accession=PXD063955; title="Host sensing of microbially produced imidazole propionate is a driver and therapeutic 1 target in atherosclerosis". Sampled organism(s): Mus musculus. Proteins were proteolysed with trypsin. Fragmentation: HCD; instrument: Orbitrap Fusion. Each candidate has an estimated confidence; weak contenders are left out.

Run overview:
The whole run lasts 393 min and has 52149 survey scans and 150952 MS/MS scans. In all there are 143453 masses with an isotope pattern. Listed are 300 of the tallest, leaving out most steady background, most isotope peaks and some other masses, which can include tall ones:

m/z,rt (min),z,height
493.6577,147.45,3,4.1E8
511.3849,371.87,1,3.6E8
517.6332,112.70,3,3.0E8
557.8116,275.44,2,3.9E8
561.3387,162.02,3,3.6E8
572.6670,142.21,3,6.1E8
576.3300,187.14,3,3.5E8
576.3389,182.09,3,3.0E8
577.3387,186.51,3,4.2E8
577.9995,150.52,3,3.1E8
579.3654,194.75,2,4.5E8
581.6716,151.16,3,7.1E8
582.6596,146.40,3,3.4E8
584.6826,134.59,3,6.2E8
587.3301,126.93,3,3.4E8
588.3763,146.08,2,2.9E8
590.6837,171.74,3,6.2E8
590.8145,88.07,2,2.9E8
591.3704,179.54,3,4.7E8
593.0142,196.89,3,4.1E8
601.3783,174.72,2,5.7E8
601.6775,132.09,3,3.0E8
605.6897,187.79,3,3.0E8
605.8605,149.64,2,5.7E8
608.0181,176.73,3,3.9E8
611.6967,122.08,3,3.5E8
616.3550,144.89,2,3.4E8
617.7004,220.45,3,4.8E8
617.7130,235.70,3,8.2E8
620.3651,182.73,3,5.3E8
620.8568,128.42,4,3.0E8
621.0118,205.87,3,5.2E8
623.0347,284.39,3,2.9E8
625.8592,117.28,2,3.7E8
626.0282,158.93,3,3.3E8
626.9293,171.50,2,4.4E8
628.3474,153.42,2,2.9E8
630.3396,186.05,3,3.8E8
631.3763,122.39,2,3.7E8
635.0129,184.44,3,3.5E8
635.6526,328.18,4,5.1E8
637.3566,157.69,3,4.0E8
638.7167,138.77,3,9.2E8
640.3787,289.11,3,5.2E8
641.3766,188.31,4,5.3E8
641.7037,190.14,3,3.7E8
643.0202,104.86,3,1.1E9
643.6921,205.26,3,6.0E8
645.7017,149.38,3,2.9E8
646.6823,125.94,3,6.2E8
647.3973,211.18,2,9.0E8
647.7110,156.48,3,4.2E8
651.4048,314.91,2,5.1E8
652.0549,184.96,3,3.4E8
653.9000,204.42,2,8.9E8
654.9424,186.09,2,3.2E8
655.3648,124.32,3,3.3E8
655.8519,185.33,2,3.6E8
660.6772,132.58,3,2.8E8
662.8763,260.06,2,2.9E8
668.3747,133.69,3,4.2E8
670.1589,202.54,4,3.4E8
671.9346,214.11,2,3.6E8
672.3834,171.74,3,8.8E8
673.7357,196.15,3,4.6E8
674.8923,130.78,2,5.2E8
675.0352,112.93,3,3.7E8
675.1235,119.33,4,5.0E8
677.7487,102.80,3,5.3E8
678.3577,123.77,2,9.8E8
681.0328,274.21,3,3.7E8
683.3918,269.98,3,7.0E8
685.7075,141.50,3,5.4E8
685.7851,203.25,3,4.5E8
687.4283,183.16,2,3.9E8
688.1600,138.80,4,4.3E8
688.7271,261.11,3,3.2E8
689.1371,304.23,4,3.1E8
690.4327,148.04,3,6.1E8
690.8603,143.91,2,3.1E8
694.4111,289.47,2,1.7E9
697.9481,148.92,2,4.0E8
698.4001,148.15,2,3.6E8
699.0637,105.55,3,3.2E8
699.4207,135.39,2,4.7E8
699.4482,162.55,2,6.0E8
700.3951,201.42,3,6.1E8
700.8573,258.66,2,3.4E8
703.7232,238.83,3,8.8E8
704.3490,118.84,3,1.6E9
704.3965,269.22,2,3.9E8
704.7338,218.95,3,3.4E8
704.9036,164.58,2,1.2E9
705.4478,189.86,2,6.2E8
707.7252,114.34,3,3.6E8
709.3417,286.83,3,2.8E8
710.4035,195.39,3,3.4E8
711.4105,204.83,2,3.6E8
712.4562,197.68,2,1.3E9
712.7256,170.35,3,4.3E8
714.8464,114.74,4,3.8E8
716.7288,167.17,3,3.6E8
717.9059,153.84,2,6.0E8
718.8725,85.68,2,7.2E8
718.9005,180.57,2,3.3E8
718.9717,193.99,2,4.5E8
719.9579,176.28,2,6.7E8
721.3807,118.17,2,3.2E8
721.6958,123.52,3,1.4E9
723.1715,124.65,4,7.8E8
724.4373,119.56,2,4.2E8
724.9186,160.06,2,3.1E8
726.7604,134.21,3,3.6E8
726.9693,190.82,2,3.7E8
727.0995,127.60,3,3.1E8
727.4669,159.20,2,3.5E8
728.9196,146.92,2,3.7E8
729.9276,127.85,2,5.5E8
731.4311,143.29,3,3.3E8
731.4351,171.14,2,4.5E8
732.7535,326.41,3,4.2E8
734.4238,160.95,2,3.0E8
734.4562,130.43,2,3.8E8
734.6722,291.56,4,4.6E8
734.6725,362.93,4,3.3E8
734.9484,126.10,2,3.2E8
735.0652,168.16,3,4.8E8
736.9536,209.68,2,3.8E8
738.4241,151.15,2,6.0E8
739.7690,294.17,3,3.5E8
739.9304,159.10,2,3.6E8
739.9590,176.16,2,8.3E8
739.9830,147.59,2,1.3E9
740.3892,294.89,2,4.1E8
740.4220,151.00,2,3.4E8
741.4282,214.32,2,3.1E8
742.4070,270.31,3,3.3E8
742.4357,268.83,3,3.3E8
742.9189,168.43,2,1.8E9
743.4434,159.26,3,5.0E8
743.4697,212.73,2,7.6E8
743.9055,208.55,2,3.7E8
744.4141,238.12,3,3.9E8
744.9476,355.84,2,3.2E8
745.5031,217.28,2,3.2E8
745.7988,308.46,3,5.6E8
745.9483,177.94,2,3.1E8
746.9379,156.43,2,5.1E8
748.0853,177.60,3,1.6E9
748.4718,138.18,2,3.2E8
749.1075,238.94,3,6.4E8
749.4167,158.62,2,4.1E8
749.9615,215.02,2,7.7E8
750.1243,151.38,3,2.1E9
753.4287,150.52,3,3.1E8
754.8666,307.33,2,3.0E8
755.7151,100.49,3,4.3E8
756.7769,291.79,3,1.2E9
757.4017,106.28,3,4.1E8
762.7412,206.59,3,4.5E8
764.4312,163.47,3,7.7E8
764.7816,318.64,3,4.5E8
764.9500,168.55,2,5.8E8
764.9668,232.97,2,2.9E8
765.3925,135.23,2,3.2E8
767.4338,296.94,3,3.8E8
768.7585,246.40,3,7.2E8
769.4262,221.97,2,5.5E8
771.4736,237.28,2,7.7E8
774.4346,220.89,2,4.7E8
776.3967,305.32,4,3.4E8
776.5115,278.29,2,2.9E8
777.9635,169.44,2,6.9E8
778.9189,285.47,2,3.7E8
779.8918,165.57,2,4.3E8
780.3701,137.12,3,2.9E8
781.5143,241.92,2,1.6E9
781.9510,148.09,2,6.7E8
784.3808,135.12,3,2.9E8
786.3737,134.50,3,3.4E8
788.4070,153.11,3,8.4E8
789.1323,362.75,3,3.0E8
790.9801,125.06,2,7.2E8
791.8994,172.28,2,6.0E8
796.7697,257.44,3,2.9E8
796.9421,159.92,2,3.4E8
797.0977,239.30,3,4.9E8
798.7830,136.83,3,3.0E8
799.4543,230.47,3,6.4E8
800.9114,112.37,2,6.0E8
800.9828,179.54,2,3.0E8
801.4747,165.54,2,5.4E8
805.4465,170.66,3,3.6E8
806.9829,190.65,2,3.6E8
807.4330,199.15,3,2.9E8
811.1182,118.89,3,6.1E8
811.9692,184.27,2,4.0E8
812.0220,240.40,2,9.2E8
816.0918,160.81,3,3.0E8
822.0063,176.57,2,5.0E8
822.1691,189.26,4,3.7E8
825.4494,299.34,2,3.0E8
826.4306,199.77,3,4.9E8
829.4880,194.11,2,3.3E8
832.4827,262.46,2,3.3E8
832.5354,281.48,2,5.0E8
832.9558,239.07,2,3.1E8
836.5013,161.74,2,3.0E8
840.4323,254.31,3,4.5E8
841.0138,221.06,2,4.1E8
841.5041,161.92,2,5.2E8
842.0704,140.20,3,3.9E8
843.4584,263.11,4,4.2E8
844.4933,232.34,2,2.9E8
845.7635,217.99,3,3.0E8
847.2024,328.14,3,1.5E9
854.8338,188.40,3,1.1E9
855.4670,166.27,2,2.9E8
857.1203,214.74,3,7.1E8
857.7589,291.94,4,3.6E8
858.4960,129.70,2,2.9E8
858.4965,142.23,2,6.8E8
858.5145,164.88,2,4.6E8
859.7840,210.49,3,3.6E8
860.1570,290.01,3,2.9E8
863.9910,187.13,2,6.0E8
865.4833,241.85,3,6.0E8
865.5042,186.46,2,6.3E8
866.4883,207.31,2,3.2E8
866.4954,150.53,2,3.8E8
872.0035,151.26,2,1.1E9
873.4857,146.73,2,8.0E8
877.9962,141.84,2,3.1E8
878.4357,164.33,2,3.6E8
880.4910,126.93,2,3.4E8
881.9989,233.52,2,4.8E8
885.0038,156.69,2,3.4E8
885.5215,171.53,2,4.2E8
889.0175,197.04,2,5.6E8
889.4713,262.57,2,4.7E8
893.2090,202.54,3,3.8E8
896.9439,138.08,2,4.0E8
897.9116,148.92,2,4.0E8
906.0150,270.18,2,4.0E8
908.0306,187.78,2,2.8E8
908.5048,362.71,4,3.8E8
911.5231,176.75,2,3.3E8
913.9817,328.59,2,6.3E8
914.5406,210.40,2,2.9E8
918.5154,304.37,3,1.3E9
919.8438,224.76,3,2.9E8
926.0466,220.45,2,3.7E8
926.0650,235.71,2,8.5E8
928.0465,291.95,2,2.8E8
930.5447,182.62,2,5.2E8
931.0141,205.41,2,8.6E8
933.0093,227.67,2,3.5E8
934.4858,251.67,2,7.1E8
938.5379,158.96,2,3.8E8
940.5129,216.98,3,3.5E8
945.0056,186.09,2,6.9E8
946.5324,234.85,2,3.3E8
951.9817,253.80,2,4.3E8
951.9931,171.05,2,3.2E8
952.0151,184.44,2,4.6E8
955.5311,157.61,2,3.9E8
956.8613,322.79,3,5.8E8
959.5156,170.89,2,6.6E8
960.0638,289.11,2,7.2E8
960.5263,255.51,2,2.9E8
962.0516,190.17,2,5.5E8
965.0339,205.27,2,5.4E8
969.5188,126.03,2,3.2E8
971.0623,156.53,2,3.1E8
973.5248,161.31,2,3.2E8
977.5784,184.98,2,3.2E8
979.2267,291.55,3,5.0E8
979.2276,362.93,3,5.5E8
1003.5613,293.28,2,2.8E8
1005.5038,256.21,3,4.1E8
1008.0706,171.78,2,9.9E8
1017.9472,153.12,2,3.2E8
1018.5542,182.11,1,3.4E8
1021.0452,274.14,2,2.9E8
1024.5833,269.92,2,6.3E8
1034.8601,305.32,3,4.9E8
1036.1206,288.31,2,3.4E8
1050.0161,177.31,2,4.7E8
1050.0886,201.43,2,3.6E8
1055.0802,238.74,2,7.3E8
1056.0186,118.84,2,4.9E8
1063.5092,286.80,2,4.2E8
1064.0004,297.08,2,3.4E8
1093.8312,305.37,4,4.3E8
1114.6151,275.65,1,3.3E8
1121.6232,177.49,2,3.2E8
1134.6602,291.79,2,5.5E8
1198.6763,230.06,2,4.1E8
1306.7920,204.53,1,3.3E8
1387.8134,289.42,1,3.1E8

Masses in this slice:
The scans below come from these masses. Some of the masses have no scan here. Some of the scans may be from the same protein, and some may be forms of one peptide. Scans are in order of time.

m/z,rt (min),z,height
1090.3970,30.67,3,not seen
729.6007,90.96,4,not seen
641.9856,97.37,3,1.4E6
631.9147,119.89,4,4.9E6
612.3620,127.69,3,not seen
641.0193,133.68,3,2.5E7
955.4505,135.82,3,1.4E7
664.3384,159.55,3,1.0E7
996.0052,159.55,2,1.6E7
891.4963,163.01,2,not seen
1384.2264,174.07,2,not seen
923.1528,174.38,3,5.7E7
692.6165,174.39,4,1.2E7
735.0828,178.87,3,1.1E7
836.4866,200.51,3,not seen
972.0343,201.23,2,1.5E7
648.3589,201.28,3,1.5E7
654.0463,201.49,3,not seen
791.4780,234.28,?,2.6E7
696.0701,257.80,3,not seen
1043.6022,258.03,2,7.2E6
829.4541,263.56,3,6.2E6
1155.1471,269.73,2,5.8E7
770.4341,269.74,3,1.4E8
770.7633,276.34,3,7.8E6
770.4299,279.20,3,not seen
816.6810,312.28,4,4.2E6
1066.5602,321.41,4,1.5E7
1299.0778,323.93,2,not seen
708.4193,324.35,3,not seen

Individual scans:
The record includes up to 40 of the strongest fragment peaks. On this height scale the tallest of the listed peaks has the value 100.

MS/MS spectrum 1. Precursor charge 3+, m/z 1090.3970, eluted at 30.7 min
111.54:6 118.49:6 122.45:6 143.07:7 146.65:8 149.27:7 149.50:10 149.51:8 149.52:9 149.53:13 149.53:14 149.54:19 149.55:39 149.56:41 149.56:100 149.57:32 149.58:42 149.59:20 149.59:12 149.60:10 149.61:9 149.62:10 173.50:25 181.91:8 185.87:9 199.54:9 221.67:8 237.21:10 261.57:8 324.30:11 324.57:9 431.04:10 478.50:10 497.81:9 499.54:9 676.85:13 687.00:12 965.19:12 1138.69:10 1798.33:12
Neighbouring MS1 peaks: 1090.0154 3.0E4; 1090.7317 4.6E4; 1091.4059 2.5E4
Best match: no reliable match

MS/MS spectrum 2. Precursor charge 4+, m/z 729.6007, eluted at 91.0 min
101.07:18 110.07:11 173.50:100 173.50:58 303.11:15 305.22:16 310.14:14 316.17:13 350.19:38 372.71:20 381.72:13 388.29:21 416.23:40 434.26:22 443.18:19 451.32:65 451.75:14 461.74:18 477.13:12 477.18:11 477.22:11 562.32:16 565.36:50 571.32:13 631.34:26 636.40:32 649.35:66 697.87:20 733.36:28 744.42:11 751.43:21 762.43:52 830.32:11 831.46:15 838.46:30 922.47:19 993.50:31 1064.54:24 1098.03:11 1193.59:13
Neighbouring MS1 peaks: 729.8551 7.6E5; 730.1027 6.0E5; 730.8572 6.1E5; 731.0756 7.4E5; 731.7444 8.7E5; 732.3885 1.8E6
Best match: [+304.2071]-EQSIC[+57.0215]AAEEQPTEDGQSDANK[+304.2071]
Match confidence: confident
Not ruled out: n/a
Source protein: Translocation protein SEC63 homolog (Sec63, Q8VHE0)
Peak assignments: immonium Q (101.07), int. C[+57.0215]AA (303.11), intact tag (305.22), b(1) (434.26), int. PTED (443.18), y(1) (451.32), b(2) (562.32), y(2) (565.36), b(3)-18 (631.34), y(3) (636.40), b(3) (649.35), y(11)^2 (733.36), b(4)-18 (744.42), y(4) (751.43), b(4) (762.43), y(5) (838.46), b(5) (922.47), b(6) (993.50), b(7) (1064.54), b(8) (1193.59)

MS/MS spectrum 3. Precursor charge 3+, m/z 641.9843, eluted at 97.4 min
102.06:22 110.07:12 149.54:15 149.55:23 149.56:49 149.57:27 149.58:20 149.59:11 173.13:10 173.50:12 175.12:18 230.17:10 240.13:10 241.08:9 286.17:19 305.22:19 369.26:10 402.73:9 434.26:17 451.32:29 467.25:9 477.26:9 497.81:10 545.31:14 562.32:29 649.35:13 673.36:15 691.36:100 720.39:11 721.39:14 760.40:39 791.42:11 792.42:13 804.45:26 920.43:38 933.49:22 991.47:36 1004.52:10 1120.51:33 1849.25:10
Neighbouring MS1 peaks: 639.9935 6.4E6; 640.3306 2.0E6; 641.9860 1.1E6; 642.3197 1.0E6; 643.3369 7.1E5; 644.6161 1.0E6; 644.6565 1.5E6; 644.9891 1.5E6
Best match: [+304.2071]-EQELEAC[+57.0215]SQELQR
Match confidence: confident
Not ruled out: n/a
Source protein: Leucine zipper putative tumor suppressor 2 (Lzts2, Q91YU6)
Peak assignments: immonium E (102.06), y(1) (175.12), intact tag (305.22), b(1) (434.26), y(4) (545.31), b(2) (562.32), y(5) (673.36), b(3) (691.36), y(6) (760.40), b(4) (804.45), y(7) (920.43), b(5) (933.49), y(8) (991.47), b(6) (1004.52), y(9) (1120.51)

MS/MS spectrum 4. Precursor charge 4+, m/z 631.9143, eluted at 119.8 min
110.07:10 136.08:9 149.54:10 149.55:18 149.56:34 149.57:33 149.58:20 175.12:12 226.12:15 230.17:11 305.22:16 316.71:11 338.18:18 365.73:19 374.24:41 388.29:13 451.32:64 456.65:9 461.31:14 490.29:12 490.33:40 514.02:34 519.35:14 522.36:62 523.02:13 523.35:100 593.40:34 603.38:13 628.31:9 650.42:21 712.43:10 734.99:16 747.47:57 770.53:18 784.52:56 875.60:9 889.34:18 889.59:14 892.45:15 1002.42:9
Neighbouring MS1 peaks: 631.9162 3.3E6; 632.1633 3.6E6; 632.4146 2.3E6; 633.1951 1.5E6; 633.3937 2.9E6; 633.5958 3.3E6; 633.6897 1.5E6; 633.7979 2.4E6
Best match: [+304.2071]-K[+304.2071]K[+304.2071]PTTVPLPQAK[+304.2071]
Match confidence: confident
Not ruled out: n/a
Source protein: Translocation protein SEC63 homolog (Sec63, Q8VHE0)
Peak assignments: int. PQ (226.12), intact tag (305.22), y(4)-17^2 (365.73), y(4)^2 (374.24), y(1) (451.32), b(4)^3 (456.65), b(5)^3 (490.33), y(2) (522.36), b(6)^3 (523.35), b(8)^3 (593.40), y(3) (650.42), b(5)^2 (734.99), y(4) (747.47), b(6)^2 (784.52), b(8)^2 (889.59)

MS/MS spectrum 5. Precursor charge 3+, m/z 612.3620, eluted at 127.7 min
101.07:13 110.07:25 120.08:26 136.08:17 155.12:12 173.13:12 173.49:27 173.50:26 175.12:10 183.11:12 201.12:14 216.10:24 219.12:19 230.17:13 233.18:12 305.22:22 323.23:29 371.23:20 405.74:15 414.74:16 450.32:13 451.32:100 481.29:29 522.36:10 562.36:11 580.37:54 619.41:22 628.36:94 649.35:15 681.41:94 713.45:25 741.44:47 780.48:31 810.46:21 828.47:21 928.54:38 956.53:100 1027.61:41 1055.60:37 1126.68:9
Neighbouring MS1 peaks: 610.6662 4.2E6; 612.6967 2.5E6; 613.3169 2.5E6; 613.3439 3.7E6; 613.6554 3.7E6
Best match: RQPVFISQVVTEK[+304.2071]
Match confidence: confident
Not ruled out: n/a
Source protein: Protein transport protein Sec31A (Sec31a, Q3UPL0)
Peak assignments: immonium Q (101.07), immonium F (120.08), int. IS-28 (173.13), int. IS-18 (183.11), int. IS (201.12), int. SQ (216.10), intact tag (305.22), b(6)^2 (371.23), b(7)-18^2 (405.74), b(7)^2 (414.74), y(1) (451.32), b(4) (481.29), y(2)-18 (562.36), y(2) (580.37), b(5) (628.36), y(3) (681.41), a(6) (713.45), b(6) (741.44), y(4) (780.48), b(7)-18 (810.46), b(7) (828.47), a(8) (928.54), b(8) (956.53), a(9) (1027.61), b(9) (1055.60)

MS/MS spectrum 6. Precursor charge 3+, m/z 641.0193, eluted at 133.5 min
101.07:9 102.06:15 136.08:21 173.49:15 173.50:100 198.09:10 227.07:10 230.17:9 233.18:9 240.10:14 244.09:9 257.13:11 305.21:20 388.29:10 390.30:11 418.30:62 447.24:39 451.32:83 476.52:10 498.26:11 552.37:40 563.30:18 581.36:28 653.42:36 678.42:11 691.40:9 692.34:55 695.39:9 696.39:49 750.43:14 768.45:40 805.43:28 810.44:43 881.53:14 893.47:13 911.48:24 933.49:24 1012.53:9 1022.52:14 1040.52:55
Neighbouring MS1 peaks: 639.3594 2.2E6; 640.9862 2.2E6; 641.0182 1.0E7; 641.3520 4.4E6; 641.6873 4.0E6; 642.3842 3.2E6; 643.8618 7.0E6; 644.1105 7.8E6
Best match: QQM[+15.9949]GK[+304.2071]EYREK[+304.2071]
Match confidence: doubtful
Not ruled out: n/a
Source protein: 14-3-3 protein beta/alpha (Ywhab, Q9CQV8), if the peptide is right
Peak assignments: a(1) (101.07), immonium E (102.06), immonium Y (136.08), b(2)-17 (240.10), b(2) (257.13), b(5)^2 (447.24), y(1) (451.32), y(7)-18^2 (750.43), b(5) (893.47), b(6) (1022.52)

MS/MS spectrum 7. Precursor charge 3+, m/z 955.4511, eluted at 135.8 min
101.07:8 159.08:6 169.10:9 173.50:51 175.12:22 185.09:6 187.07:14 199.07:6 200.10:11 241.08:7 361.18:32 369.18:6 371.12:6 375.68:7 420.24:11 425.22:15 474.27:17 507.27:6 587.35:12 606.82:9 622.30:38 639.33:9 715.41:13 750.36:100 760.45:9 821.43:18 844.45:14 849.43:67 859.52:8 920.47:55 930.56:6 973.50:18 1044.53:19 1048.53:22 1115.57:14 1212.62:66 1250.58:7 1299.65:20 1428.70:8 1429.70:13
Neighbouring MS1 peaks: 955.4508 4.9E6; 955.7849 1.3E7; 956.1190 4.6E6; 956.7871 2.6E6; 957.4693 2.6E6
Best match: [+304.2071]-DSDQVAQSDGEESPAAEEQLLGER
Match confidence: confident
Not ruled out: n/a
Source protein: Protein transport protein Sec31A (Sec31a, Q3UPL0)
Peak assignments: immonium Q (101.07), int. GE-28 (159.08), int. PA (169.10), y(1) (175.12), int. SP (185.09), int. GE (187.07), int. AQ (200.10), y(3) (361.18), int. PAAE (369.18), b(1) (420.24), y(4) (474.27), b(2) (507.27), y(5) (587.35), y(11)^2 (606.82), b(3) (622.30), y(6) (715.41), b(4) (750.36), a(5) (821.43), y(7) (844.45), b(5) (849.43), b(6) (920.47), y(8) (973.50), y(9) (1044.53), b(7) (1048.53), y(10) (1115.57), y(11) (1212.62), b(9) (1250.58), y(12) (1299.65), y(13) (1428.70), y(13) isotope (1429.70)

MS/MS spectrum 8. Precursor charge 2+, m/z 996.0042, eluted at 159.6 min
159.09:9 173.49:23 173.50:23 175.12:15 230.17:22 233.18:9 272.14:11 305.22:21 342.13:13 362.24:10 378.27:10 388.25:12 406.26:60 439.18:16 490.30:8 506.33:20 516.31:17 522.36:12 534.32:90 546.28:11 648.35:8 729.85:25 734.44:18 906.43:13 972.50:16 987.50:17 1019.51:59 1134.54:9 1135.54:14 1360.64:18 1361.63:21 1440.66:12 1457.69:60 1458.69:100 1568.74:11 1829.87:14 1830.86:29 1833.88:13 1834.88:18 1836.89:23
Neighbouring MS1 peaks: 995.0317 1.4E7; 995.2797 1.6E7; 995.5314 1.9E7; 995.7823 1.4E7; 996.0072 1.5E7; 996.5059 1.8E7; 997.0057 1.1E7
Best match: [+304.2071]-TQPPEDISC[+57.0215]IAWNR
Match confidence: confident
Not ruled out: n/a
Source protein: Protein transport protein Sec31A (Sec31a, Q3UPL0)
Peak assignments: immonium W (159.09), y(1) (175.12), y(2)-17 (272.14), intact tag (305.22), int. PED (342.13), a(1) (378.27), b(1) (406.26), int. PPED (439.18), a(2) (506.33), b(2)-18 (516.31), b(2) (534.32), y(4) (546.28), y(7) (906.43), b(6) (972.50), p-17^2 (987.50), y(8) (1019.51), y(9) (1134.54), y(11) (1360.64), y(11) isotope (1361.63), y(12)-17 (1440.66), y(12) (1457.69), y(12) isotope (1458.69)

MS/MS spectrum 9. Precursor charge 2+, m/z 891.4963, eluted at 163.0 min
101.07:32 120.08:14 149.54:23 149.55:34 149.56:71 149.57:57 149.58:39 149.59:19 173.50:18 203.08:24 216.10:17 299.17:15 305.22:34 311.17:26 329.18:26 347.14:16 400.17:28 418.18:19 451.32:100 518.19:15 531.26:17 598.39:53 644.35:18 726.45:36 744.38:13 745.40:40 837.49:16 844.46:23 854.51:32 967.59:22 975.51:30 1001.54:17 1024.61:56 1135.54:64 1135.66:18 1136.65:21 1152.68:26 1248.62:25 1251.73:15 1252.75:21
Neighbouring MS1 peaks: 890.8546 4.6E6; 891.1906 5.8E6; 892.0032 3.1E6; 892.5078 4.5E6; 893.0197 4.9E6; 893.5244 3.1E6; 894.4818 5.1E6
Best match: LSQMAVQGLQQFK[+304.2071]
Match confidence: confident
Not ruled out: n/a
Source protein: Translocation protein SEC63 homolog (Sec63, Q8VHE0)
Peak assignments: immonium Q (101.07), immonium F (120.08), int. AVQ (299.17), intact tag (305.22), b(3)-18 (311.17), b(3) (329.18), int. SQM (347.14), int. SQMA (418.18), y(1) (451.32), b(5) (531.26), y(2) (598.39), y(3) (726.45), y(4)-17 (837.49), y(4) (854.51), y(5) (967.59), y(6) (1024.61), y(7)-17 (1135.66), y(7) (1152.68), y(8) (1251.73), y(8) isotope (1252.75)

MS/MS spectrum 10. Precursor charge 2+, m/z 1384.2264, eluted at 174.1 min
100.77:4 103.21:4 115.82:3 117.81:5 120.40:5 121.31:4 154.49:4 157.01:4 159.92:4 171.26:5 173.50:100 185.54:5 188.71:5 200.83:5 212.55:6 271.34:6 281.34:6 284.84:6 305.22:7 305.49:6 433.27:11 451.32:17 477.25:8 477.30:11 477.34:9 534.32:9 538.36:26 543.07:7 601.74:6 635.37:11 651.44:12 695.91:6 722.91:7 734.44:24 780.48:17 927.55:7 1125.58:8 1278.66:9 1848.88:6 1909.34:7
Best match: [+304.2071]-QTTVSNSQQAYQEAFEISK[+304.2071]
Match confidence: confident
Not ruled out: n/a
Source protein: 14-3-3 protein beta/alpha (Ywhab, Q9CQV8)
Peak assignments: b(1) (433.27), y(1) (451.32), b(2) (534.32), y(2) (538.36), b(3) (635.37), y(3) (651.44), b(4) (734.44), y(4) (780.48), y(5) (927.55), b(9) (1278.66)

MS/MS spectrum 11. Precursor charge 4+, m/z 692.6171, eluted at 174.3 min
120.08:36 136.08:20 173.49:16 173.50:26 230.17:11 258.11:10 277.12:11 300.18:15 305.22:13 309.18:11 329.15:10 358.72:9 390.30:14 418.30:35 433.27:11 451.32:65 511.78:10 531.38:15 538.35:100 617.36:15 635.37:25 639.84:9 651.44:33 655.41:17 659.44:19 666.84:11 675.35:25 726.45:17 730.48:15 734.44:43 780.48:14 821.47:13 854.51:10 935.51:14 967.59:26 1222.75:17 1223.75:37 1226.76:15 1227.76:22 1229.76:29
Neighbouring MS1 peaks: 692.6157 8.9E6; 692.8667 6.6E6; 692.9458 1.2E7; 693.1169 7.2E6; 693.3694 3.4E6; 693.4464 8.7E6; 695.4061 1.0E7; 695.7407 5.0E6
Same neutral mass as scan 10, at another charge and at about the same time. Shared peaks include scan 10's b(1), b(3), b(4), y(1), y(2), y(3) and y(4).
Best match: [+304.2071]-QTTVSNSQQAYQEAFEISK[+304.2071]
Match confidence: confident
Not ruled out: n/a
Source protein: 14-3-3 protein beta/alpha (Ywhab, Q9CQV8)
Peak assignments: immonium F (120.08), immonium Y (136.08), int. QE (258.11), int. FE (277.12), intact tag (305.22), int. QEA (329.15), b(1) (433.27), y(1) (451.32), y(2) (538.35), b(3)-18 (617.36), b(3) (635.37), y(3) (651.44), b(4) (734.44), y(4) (780.48), b(5) (821.47), b(6) (935.51)
Probable second peptide in the scan: [+304.2071]-ILQAGFK[+304.2071]/2 at m/z 692.94, with b(2) (531.38), y(3) (655.41), b(3) (659.44), y(4) (726.45), b(4) (730.48), y(5) (854.51), y(6) (967.59)

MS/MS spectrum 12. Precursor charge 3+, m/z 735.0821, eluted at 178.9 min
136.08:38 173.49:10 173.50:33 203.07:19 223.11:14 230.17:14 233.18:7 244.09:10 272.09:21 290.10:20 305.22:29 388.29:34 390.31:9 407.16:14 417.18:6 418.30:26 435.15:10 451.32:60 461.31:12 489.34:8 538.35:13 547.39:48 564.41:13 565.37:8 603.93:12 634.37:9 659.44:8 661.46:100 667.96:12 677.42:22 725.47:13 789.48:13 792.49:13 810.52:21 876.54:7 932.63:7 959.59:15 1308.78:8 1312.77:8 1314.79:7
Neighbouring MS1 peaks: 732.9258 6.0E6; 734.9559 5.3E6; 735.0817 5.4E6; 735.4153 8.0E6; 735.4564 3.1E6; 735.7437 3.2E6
Best match: SDSYMGLDQIK[+304.2071]PLK[+304.2071]
Match confidence: confident
Not ruled out: n/a
Source protein: Translocation protein SEC63 homolog (Sec63, Q8VHE0)
Peak assignments: immonium Y (136.08), b(2) (203.07), int. DQ (244.09), b(3)-18 (272.09), b(3) (290.10), intact tag (305.22), int. MGLD (417.18), b(4)-18 (435.15), y(1) (451.32), y(4)^2 (547.39), y(2) (564.41), y(5)^2 (603.93), y(6)-17^2 (659.44), y(3) (661.46), y(6)^2 (667.96), y(7)^2 (725.47), int. DQIK[+304.2071] (789.48), y(9)^2 (810.52)

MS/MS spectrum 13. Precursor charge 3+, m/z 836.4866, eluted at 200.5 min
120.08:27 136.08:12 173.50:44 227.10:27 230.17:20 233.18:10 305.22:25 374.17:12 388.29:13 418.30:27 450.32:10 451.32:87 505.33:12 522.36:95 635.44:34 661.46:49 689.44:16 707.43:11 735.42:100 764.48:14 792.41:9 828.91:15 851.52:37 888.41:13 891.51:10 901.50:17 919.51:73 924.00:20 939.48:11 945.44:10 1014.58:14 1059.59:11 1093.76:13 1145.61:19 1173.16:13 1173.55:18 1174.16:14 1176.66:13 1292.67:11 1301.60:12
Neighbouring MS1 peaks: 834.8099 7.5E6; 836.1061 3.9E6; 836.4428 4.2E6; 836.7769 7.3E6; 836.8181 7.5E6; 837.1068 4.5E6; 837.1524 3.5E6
Best match: [+304.2071]-SDSYMGLDQIK[+304.2071]PLK[+304.2071]
Match confidence: confident
Not ruled out: n/a
Source protein: Translocation protein SEC63 homolog (Sec63, Q8VHE0)
Peak assignments: immonium Y (136.08), intact tag (305.22), y(1) (451.32), y(3) (661.46), b(5) (888.41), b(11)^2 (924.00), b(6) (945.44), y(4) (1093.76), b(8) (1173.55), b(9) (1301.60)
Probable second peptide in the scan: [+304.2071]-LSTEPSPEFSNYSEIAK[+304.2071]/3 at m/z 836.44, with b(2) (505.33), y(2) (522.36), y(3) (635.44), b(4) (735.42), y(4) (764.48), y(5) (851.52), b(6) (919.51), y(6) (1014.58), b(8) (1145.61), b(9) (1292.67)

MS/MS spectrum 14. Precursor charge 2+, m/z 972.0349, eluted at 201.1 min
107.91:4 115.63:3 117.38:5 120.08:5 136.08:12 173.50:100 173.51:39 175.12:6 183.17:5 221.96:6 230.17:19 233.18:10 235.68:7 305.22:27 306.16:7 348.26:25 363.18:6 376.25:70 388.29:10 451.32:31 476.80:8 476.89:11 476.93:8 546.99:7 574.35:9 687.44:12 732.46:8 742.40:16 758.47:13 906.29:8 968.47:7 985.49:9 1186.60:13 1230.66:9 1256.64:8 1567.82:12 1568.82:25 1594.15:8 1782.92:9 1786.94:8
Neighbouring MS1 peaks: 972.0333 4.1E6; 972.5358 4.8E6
Best match: [+304.2071]-APTLASLENC[+57.0215]MK[+304.2071]
Match confidence: confident
Not ruled out: n/a
Source protein: Translocation protein SEC63 homolog (Sec63, Q8VHE0)
Peak assignments: intact tag (305.22), a(1) (348.26), b(1) (376.25), y(1) (451.32), b(3) (574.35), b(4) (687.44), y(3) (742.40), b(5) (758.47), y(5)-17 (968.47), y(5) (985.49), y(8) (1256.64), y(11) (1567.82)

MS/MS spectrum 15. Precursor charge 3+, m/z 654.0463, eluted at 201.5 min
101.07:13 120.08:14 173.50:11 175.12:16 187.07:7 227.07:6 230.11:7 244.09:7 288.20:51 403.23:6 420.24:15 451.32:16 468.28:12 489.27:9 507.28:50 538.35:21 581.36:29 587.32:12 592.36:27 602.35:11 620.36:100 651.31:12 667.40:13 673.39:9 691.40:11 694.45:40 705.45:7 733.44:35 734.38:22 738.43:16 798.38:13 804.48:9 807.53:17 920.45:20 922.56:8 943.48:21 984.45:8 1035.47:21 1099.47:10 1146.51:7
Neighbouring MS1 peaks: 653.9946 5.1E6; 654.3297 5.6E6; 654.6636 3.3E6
Best match: [+304.2071]-YLILN[+0.9840]ATQAESK[+304.2071]
Match confidence: fairly confident
Not ruled out: n/a
Source protein: 14-3-3 protein beta/alpha (Ywhab, Q9CQV8)
Peak assignments: immonium Q (101.07), y(1) (451.32), b(1) (468.28), y(2) (538.35), b(2) (581.36), y(3) (667.40), b(3) (694.45), y(4) (738.43), b(4) (807.53), b(5) (922.56)

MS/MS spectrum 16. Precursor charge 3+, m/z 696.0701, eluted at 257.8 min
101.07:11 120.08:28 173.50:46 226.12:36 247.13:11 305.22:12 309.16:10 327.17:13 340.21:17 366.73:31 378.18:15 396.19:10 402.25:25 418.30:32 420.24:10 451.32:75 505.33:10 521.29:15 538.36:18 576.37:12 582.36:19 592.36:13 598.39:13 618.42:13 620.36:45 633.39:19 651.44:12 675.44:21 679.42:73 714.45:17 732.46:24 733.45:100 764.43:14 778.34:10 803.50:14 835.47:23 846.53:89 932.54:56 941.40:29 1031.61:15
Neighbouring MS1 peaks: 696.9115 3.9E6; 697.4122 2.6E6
Compared with scan 9, the neutral mass is about 304.21 Da heavier. The peaks in common include that scan's y(1) and y(2). Shifted by that mass: that scan's b(3) to 633.39, b(5) to 835.47.
Best match: [+304.2071]-LSQMAVQGLQQFK[+304.2071]
Match confidence: fairly confident
Not ruled out: n/a
Source protein: Translocation protein SEC63 homolog (Sec63, Q8VHE0)
Peak assignments: immonium Q (101.07), immonium F (120.08), intact tag (305.22), b(1) (418.30), y(1) (451.32), b(2) (505.33), y(2) (598.39), b(3) (633.39), b(4) (764.43), b(5) (835.47)
Probable second peptide in the scan: [+304.2071]-DTVLLPQTSFPMK[+304.2071]/3 at m/z 695.74, with b(2) (521.29), y(2) (582.36), b(3) (620.36), y(3) (679.42), b(4) (733.45), b(5) (846.53)

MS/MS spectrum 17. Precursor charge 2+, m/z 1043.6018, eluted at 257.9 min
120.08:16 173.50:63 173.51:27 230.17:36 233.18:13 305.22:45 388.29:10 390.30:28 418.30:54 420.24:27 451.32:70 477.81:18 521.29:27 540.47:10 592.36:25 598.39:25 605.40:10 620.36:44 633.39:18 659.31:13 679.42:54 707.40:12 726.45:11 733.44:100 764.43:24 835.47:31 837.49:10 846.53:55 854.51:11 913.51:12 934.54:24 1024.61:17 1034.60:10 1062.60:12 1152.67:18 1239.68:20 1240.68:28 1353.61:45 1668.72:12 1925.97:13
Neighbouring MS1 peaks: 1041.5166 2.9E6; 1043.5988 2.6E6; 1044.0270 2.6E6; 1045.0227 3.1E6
Same neutral mass as scan 16, at another charge and at about the same time. The peaks in common include scan 16's b(1), b(3), b(4), b(5), y(1) and y(2).
Best match: [+304.2071]-LSQMAVQGLQQFK[+304.2071]
Match confidence: confident
Not ruled out: n/a
Source protein: Translocation protein SEC63 homolog (Sec63, Q8VHE0)
Peak assignments: immonium F (120.08), intact tag (305.22), a(1) (390.30), b(1) (418.30), y(1) (451.32), y(2) (598.39), a(3) (605.40), b(3) (633.39), y(3) (726.45), b(4) (764.43), b(5) (835.47), y(4)-17 (837.49), y(4) (854.51), b(6) (934.54), y(6) (1024.61), p-18^2 (1034.60), b(7) (1062.60), y(7) (1152.67)

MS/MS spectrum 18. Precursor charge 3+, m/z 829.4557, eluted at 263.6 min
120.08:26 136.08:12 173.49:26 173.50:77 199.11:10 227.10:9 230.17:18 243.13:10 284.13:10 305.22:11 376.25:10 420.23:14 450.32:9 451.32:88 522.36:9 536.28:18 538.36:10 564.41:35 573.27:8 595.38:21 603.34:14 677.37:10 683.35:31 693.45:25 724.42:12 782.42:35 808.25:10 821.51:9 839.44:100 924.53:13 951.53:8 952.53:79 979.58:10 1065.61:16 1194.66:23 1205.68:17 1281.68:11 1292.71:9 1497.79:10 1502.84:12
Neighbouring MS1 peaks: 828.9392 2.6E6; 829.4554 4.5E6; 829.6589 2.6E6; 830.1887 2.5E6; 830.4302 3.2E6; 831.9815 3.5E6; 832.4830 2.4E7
Best match: [+304.2071]-AC[+57.0215]FVGLIESPEGTQELK[+304.2071]
Match confidence: confident
Not ruled out: n/a
Source protein: Mediator of RNA polymerase II transcription subunit 24 (Med24, Q99K74)
Peak assignments: immonium F (120.08), int. PE-28 (199.11), int. PE (227.10), int. IE (243.13), int. PEG (284.13), intact tag (305.22), b(1) (376.25), y(1) (451.32), b(2) (536.28), y(2) (564.41), y(8)^2 (603.34), b(3) (683.35), y(3) (693.45), b(4) (782.42), y(4) (821.51), b(5) (839.44), a(6) (924.53), b(6) (952.53), y(6) (979.58), b(7) (1065.61), b(8) (1194.66), y(8) (1205.68), b(9) (1281.68), y(9) (1292.71)

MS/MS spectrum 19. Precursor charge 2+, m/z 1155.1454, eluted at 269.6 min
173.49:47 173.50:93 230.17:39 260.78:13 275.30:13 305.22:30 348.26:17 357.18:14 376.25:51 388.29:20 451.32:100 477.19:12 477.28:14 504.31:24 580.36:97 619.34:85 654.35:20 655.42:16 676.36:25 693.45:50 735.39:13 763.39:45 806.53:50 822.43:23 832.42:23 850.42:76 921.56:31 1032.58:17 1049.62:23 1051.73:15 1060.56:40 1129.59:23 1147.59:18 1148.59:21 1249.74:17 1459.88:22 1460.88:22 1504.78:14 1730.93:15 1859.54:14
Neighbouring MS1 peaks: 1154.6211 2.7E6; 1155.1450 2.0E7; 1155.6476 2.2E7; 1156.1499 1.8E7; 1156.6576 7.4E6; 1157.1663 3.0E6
Best match: [+304.2071]-AQDGSSPLSLQDLIEK[+304.2071]
Match confidence: confident
Not ruled out: n/a
Source protein: Protein transport protein Sec31A (Sec31a, Q3UPL0)
Peak assignments: intact tag (305.22), a(1) (348.26), int. LQD (357.18), b(1) (376.25), y(1) (451.32), b(2) (504.31), y(2) (580.36), b(3) (619.34), int. PLSLQD (654.35), b(4) (676.36), y(3) (693.45), a(5) (735.39), b(5) (763.39), y(4) (806.53), a(6) (822.43), b(6)-18 (832.42), b(6) (850.42), y(5) (921.56), y(6) (1049.62), b(8) (1060.56), b(9)-18 (1129.59), b(9) (1147.59), b(9) isotope (1148.59), y(8) (1249.74), y(10) (1459.88), y(10) isotope (1460.88)

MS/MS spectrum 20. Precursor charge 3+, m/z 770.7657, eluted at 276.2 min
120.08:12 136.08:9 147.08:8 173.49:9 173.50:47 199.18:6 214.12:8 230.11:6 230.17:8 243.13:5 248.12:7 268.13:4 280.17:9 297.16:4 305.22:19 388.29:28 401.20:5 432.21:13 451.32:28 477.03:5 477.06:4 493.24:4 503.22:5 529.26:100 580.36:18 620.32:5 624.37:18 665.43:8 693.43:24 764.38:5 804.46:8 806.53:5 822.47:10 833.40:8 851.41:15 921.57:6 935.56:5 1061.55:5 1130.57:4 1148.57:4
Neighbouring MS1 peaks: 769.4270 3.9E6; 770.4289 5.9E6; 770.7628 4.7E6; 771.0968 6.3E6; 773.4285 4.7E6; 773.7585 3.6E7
Against scan 19, this peptide measures about 1.00 Da heavier. The peaks in common include scan 19's y(1), y(2), y(4) and y(5). Moved by the same mass: scan 19's b(5) to 764.38, b(6) to 851.41, b(8) to 1061.55, b(9) to 1148.57.
Best match: [+304.2071]-AQ[+0.9840]DGSSPLSLQDLIEK[+304.2071]
Match confidence: fairly confident
Not ruled out: n/a
Source protein: Protein transport protein Sec31A (Sec31a, Q3UPL0)
Peak assignments: intact tag (305.22), y(1) (451.32), y(2) (580.36), b(3) (620.32), b(5) (764.38), y(4) (806.53), b(6)-18 (833.40), b(6) (851.41), y(5) (921.57), b(8) (1061.55), b(9)-18 (1130.57), b(9) (1148.57)

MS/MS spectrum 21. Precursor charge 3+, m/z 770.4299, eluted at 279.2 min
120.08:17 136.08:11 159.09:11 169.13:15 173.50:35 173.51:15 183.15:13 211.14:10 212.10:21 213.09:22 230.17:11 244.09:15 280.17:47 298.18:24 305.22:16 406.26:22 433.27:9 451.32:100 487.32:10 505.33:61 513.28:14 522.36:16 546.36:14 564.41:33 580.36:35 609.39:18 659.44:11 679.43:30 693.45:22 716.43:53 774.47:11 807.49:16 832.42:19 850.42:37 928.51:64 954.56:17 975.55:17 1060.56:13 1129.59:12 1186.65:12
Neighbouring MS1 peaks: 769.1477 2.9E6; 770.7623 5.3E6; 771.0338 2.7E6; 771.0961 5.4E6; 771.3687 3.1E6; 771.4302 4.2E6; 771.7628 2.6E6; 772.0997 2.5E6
The same neutral mass as scan 19, in a different charge state, but 10 min later. Recurring here: scan 19's b(6), b(8), y(1), y(2) and y(3).
Best match: [+304.2071]-AQDGSSPLSLQDLIEK[+304.2071]
Match confidence: fairly confident
Not ruled out: n/a
Source protein: Protein transport protein Sec31A (Sec31a, Q3UPL0)
Peak assignments: int. SPL-18 (280.17), int. SPL (298.18), intact tag (305.22), y(1) (451.32), y(2) (580.36), y(3) (693.45), b(6)-18 (832.42), b(6) (850.42), b(8) (1060.56), b(9)-18 (1129.59)

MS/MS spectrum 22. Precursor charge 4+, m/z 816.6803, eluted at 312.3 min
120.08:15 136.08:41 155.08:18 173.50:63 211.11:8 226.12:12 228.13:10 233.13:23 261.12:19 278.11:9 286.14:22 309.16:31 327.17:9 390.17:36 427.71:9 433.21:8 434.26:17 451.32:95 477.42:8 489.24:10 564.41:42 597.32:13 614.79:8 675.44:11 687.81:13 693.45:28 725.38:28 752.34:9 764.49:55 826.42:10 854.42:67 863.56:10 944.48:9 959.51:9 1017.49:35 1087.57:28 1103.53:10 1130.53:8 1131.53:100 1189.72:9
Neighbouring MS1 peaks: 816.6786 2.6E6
Best match: [+304.2071]-EYQEYNPYEVLNLDPGATVAEIK[+304.2071]
Match confidence: confident
Not ruled out: n/a
Source protein: Translocation protein SEC63 homolog (Sec63, Q8VHE0)
Peak assignments: immonium Y (136.08), int. PG (155.08), int. PGA (226.12), int. LN (228.13), int. PY-28 (233.13), int. PY (261.12), int. YN (278.11), int. PGAT (327.17), int. PYE (390.17), b(1) (434.26), y(1) (451.32), int. PYEV (489.24), y(2) (564.41), b(2) (597.32), y(3)-18 (675.44), y(3) (693.45), b(3) (725.38), y(4) (764.49), b(4) (854.42), y(5) (863.56), b(5) (1017.49), a(6) (1103.53), b(6) (1131.53), y(9) (1189.72)

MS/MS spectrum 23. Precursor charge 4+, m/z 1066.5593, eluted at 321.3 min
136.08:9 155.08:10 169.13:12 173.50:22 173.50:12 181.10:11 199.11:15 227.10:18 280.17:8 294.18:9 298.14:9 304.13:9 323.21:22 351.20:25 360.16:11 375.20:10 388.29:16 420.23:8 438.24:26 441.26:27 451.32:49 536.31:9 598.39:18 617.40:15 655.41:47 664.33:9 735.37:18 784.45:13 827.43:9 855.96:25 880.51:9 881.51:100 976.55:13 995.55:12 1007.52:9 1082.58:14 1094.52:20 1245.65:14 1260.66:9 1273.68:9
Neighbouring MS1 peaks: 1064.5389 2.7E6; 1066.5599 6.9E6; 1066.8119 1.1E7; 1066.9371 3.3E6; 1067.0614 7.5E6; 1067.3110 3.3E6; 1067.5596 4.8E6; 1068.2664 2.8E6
Best match: [+42.0106]-AAPGPVSPEAPFDPSK[+304.2071]PPVIEGFSPTVYSNPEGFK[+304.2071]
Match confidence: tentative
Not ruled out: n/a
Source protein: HIG1 domain family member 2A (Higd2a, Q9CQJ1), if the peptide is right
Peak assignments: immonium Y (136.08), int. PG (155.08), int. PT-18 (181.10), int. PT (199.11), int. PE (227.10), int. PPV (294.18), int. PEA (298.14), int. PGPV (351.20), int. PFD (360.16), int. PGPVS (438.24), y(5)^2 (441.26), y(1) (451.32), int. PPVIE (536.31), y(2) (598.39), int. PSK[+304.2071] (617.40), y(3) (655.41), y(4) (784.45), y(5) (881.51), int. PFDPSK[+304.2071] (976.55), y(6) (995.55), y(7) (1082.58), y(8) (1245.65)

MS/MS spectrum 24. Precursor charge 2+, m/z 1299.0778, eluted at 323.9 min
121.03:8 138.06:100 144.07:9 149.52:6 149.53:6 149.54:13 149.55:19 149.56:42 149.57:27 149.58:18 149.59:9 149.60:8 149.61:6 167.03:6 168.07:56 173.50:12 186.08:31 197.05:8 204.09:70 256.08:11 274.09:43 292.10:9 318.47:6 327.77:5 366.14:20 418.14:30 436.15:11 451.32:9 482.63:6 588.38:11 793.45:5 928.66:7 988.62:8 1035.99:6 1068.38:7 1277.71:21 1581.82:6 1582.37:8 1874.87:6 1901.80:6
Best match: not identified

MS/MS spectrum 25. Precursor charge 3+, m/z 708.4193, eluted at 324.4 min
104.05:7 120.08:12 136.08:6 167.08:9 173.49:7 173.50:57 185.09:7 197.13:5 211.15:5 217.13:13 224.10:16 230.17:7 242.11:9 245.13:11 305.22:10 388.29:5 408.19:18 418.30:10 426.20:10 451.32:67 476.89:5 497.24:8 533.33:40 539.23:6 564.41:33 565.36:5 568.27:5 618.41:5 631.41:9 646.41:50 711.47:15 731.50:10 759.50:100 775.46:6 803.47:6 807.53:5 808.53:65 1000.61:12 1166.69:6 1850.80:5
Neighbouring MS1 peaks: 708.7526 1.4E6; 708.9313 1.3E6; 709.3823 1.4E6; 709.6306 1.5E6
Best match: [+304.2071]-LDLLPSGPSMPFIK[+304.2071]
Match confidence: confident
Not ruled out: n/a
Source protein: Mediator of RNA polymerase II transcription subunit 13 (Med13, Q5SWW4)
Peak assignments: immonium M (104.05), immonium F (120.08), int. PS-18 (167.08), int. PS (185.09), int. LP (211.15), int. PF-28 (217.13), int. PSG-18 (224.10), int. PSG (242.11), int. PF (245.13), intact tag (305.22), b(1) (418.30), int. PSGPS (426.20), y(1) (451.32), b(2) (533.33), y(2) (564.41), a(3) (618.41), b(3) (646.41), y(3) (711.47), a(4) (731.50), b(4) (759.50), y(4) (808.53), b(7) (1000.61), b(9)-18 (1166.69)

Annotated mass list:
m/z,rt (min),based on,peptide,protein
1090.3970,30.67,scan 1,unlabelled,-
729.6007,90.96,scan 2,[+304.2071]-EQSIC[+57.0215]AAEEQPTEDGQSDANK[+304.2071],Sec63
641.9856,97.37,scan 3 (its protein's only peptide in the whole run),[+304.2071]-EQELEAC[+57.0215]SQELQR,Lzts2 (rests on one peptide)
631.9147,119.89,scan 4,[+304.2071]-K[+304.2071]K[+304.2071]PTTVPLPQAK[+304.2071],Sec63
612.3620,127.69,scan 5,RQPVFISQVVTEK[+304.2071],Sec31a
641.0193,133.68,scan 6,QQM[+15.9949]GK[+304.2071]EYREK[+304.2071] (only a guess),"Ywhab, if the peptide is right"
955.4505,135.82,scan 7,[+304.2071]-DSDQVAQSDGEESPAAEEQLLGER,Sec31a
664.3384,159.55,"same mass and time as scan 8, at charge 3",[+304.2071]-TQPPEDISC[+57.0215]IAWNR,Sec31a
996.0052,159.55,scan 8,[+304.2071]-TQPPEDISC[+57.0215]IAWNR,Sec31a
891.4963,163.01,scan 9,LSQMAVQGLQQFK[+304.2071],Sec63
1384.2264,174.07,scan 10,[+304.2071]-QTTVSNSQQAYQEAFEISK[+304.2071],Ywhab
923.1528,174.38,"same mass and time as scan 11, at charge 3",[+304.2071]-QTTVSNSQQAYQEAFEISK[+304.2071],Ywhab
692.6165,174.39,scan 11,[+304.2071]-QTTVSNSQQAYQEAFEISK[+304.2071],Ywhab
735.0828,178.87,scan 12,SDSYMGLDQIK[+304.2071]PLK[+304.2071],Sec63
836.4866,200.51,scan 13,[+304.2071]-SDSYMGLDQIK[+304.2071]PLK[+304.2071],Sec63
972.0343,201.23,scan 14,[+304.2071]-APTLASLENC[+57.0215]MK[+304.2071],Sec63
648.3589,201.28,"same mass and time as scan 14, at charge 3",[+304.2071]-APTLASLENC[+57.0215]MK[+304.2071],Sec63
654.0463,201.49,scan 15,[+304.2071]-YLILN[+0.9840]ATQAESK[+304.2071],Ywhab
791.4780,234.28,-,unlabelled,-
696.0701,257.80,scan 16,[+304.2071]-LSQMAVQGLQQFK[+304.2071],Sec63
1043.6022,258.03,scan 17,[+304.2071]-LSQMAVQGLQQFK[+304.2071],Sec63
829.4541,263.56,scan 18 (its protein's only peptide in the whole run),[+304.2071]-AC[+57.0215]FVGLIESPEGTQELK[+304.2071],Med24 (rests on one peptide)
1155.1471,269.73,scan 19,[+304.2071]-AQDGSSPLSLQDLIEK[+304.2071],Sec31a
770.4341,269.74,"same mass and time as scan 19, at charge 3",[+304.2071]-AQDGSSPLSLQDLIEK[+304.2071],Sec31a
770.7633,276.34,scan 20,[+304.2071]-AQ[+0.9840]DGSSPLSLQDLIEK[+304.2071],Sec31a
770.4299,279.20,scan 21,[+304.2071]-AQDGSSPLSLQDLIEK[+304.2071],Sec31a
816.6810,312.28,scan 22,[+304.2071]-EYQEYNPYEVLNLDPGATVAEIK[+304.2071],Sec63
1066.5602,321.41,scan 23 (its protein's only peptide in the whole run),[+42.0106]-AAPGPVSPEAPFDPSK[+304.2071]PPVIEGFSPTVYSNPEGFK[+304.2071] (uncertain),"Higd2a, if the peptide is right (rests on one peptide)"
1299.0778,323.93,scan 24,unlabelled,-
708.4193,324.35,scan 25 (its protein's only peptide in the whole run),[+304.2071]-LDLLPSGPSMPFIK[+304.2071],Med13 (rests on one peptide)

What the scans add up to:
- Scans 2, 4, 9, 12, 13, 14, 16, 17 and 22: 6 peptides of Translocation protein SEC63 homolog (Sec63, Q8VHE0). These scans cover residues 99-121, 357-381, 486-506, 534-545 and 700-713 of its 760 residues.
- Scans 5, 7, 8, 19, 20 and 21: 4 peptides of Protein transport protein Sec31A (Sec31a, Q3UPL0). These scans cover residues 165-178, 423-435, 519-542 and 707-722 of its 1230 residues.
- Scans 10, 11 and 15: 2 peptides of 14-3-3 protein beta/alpha (Ywhab, Q9CQV8). These scans cover residues 106-117 and 141-159 of its 246 residues. Scan 6 may belong here too.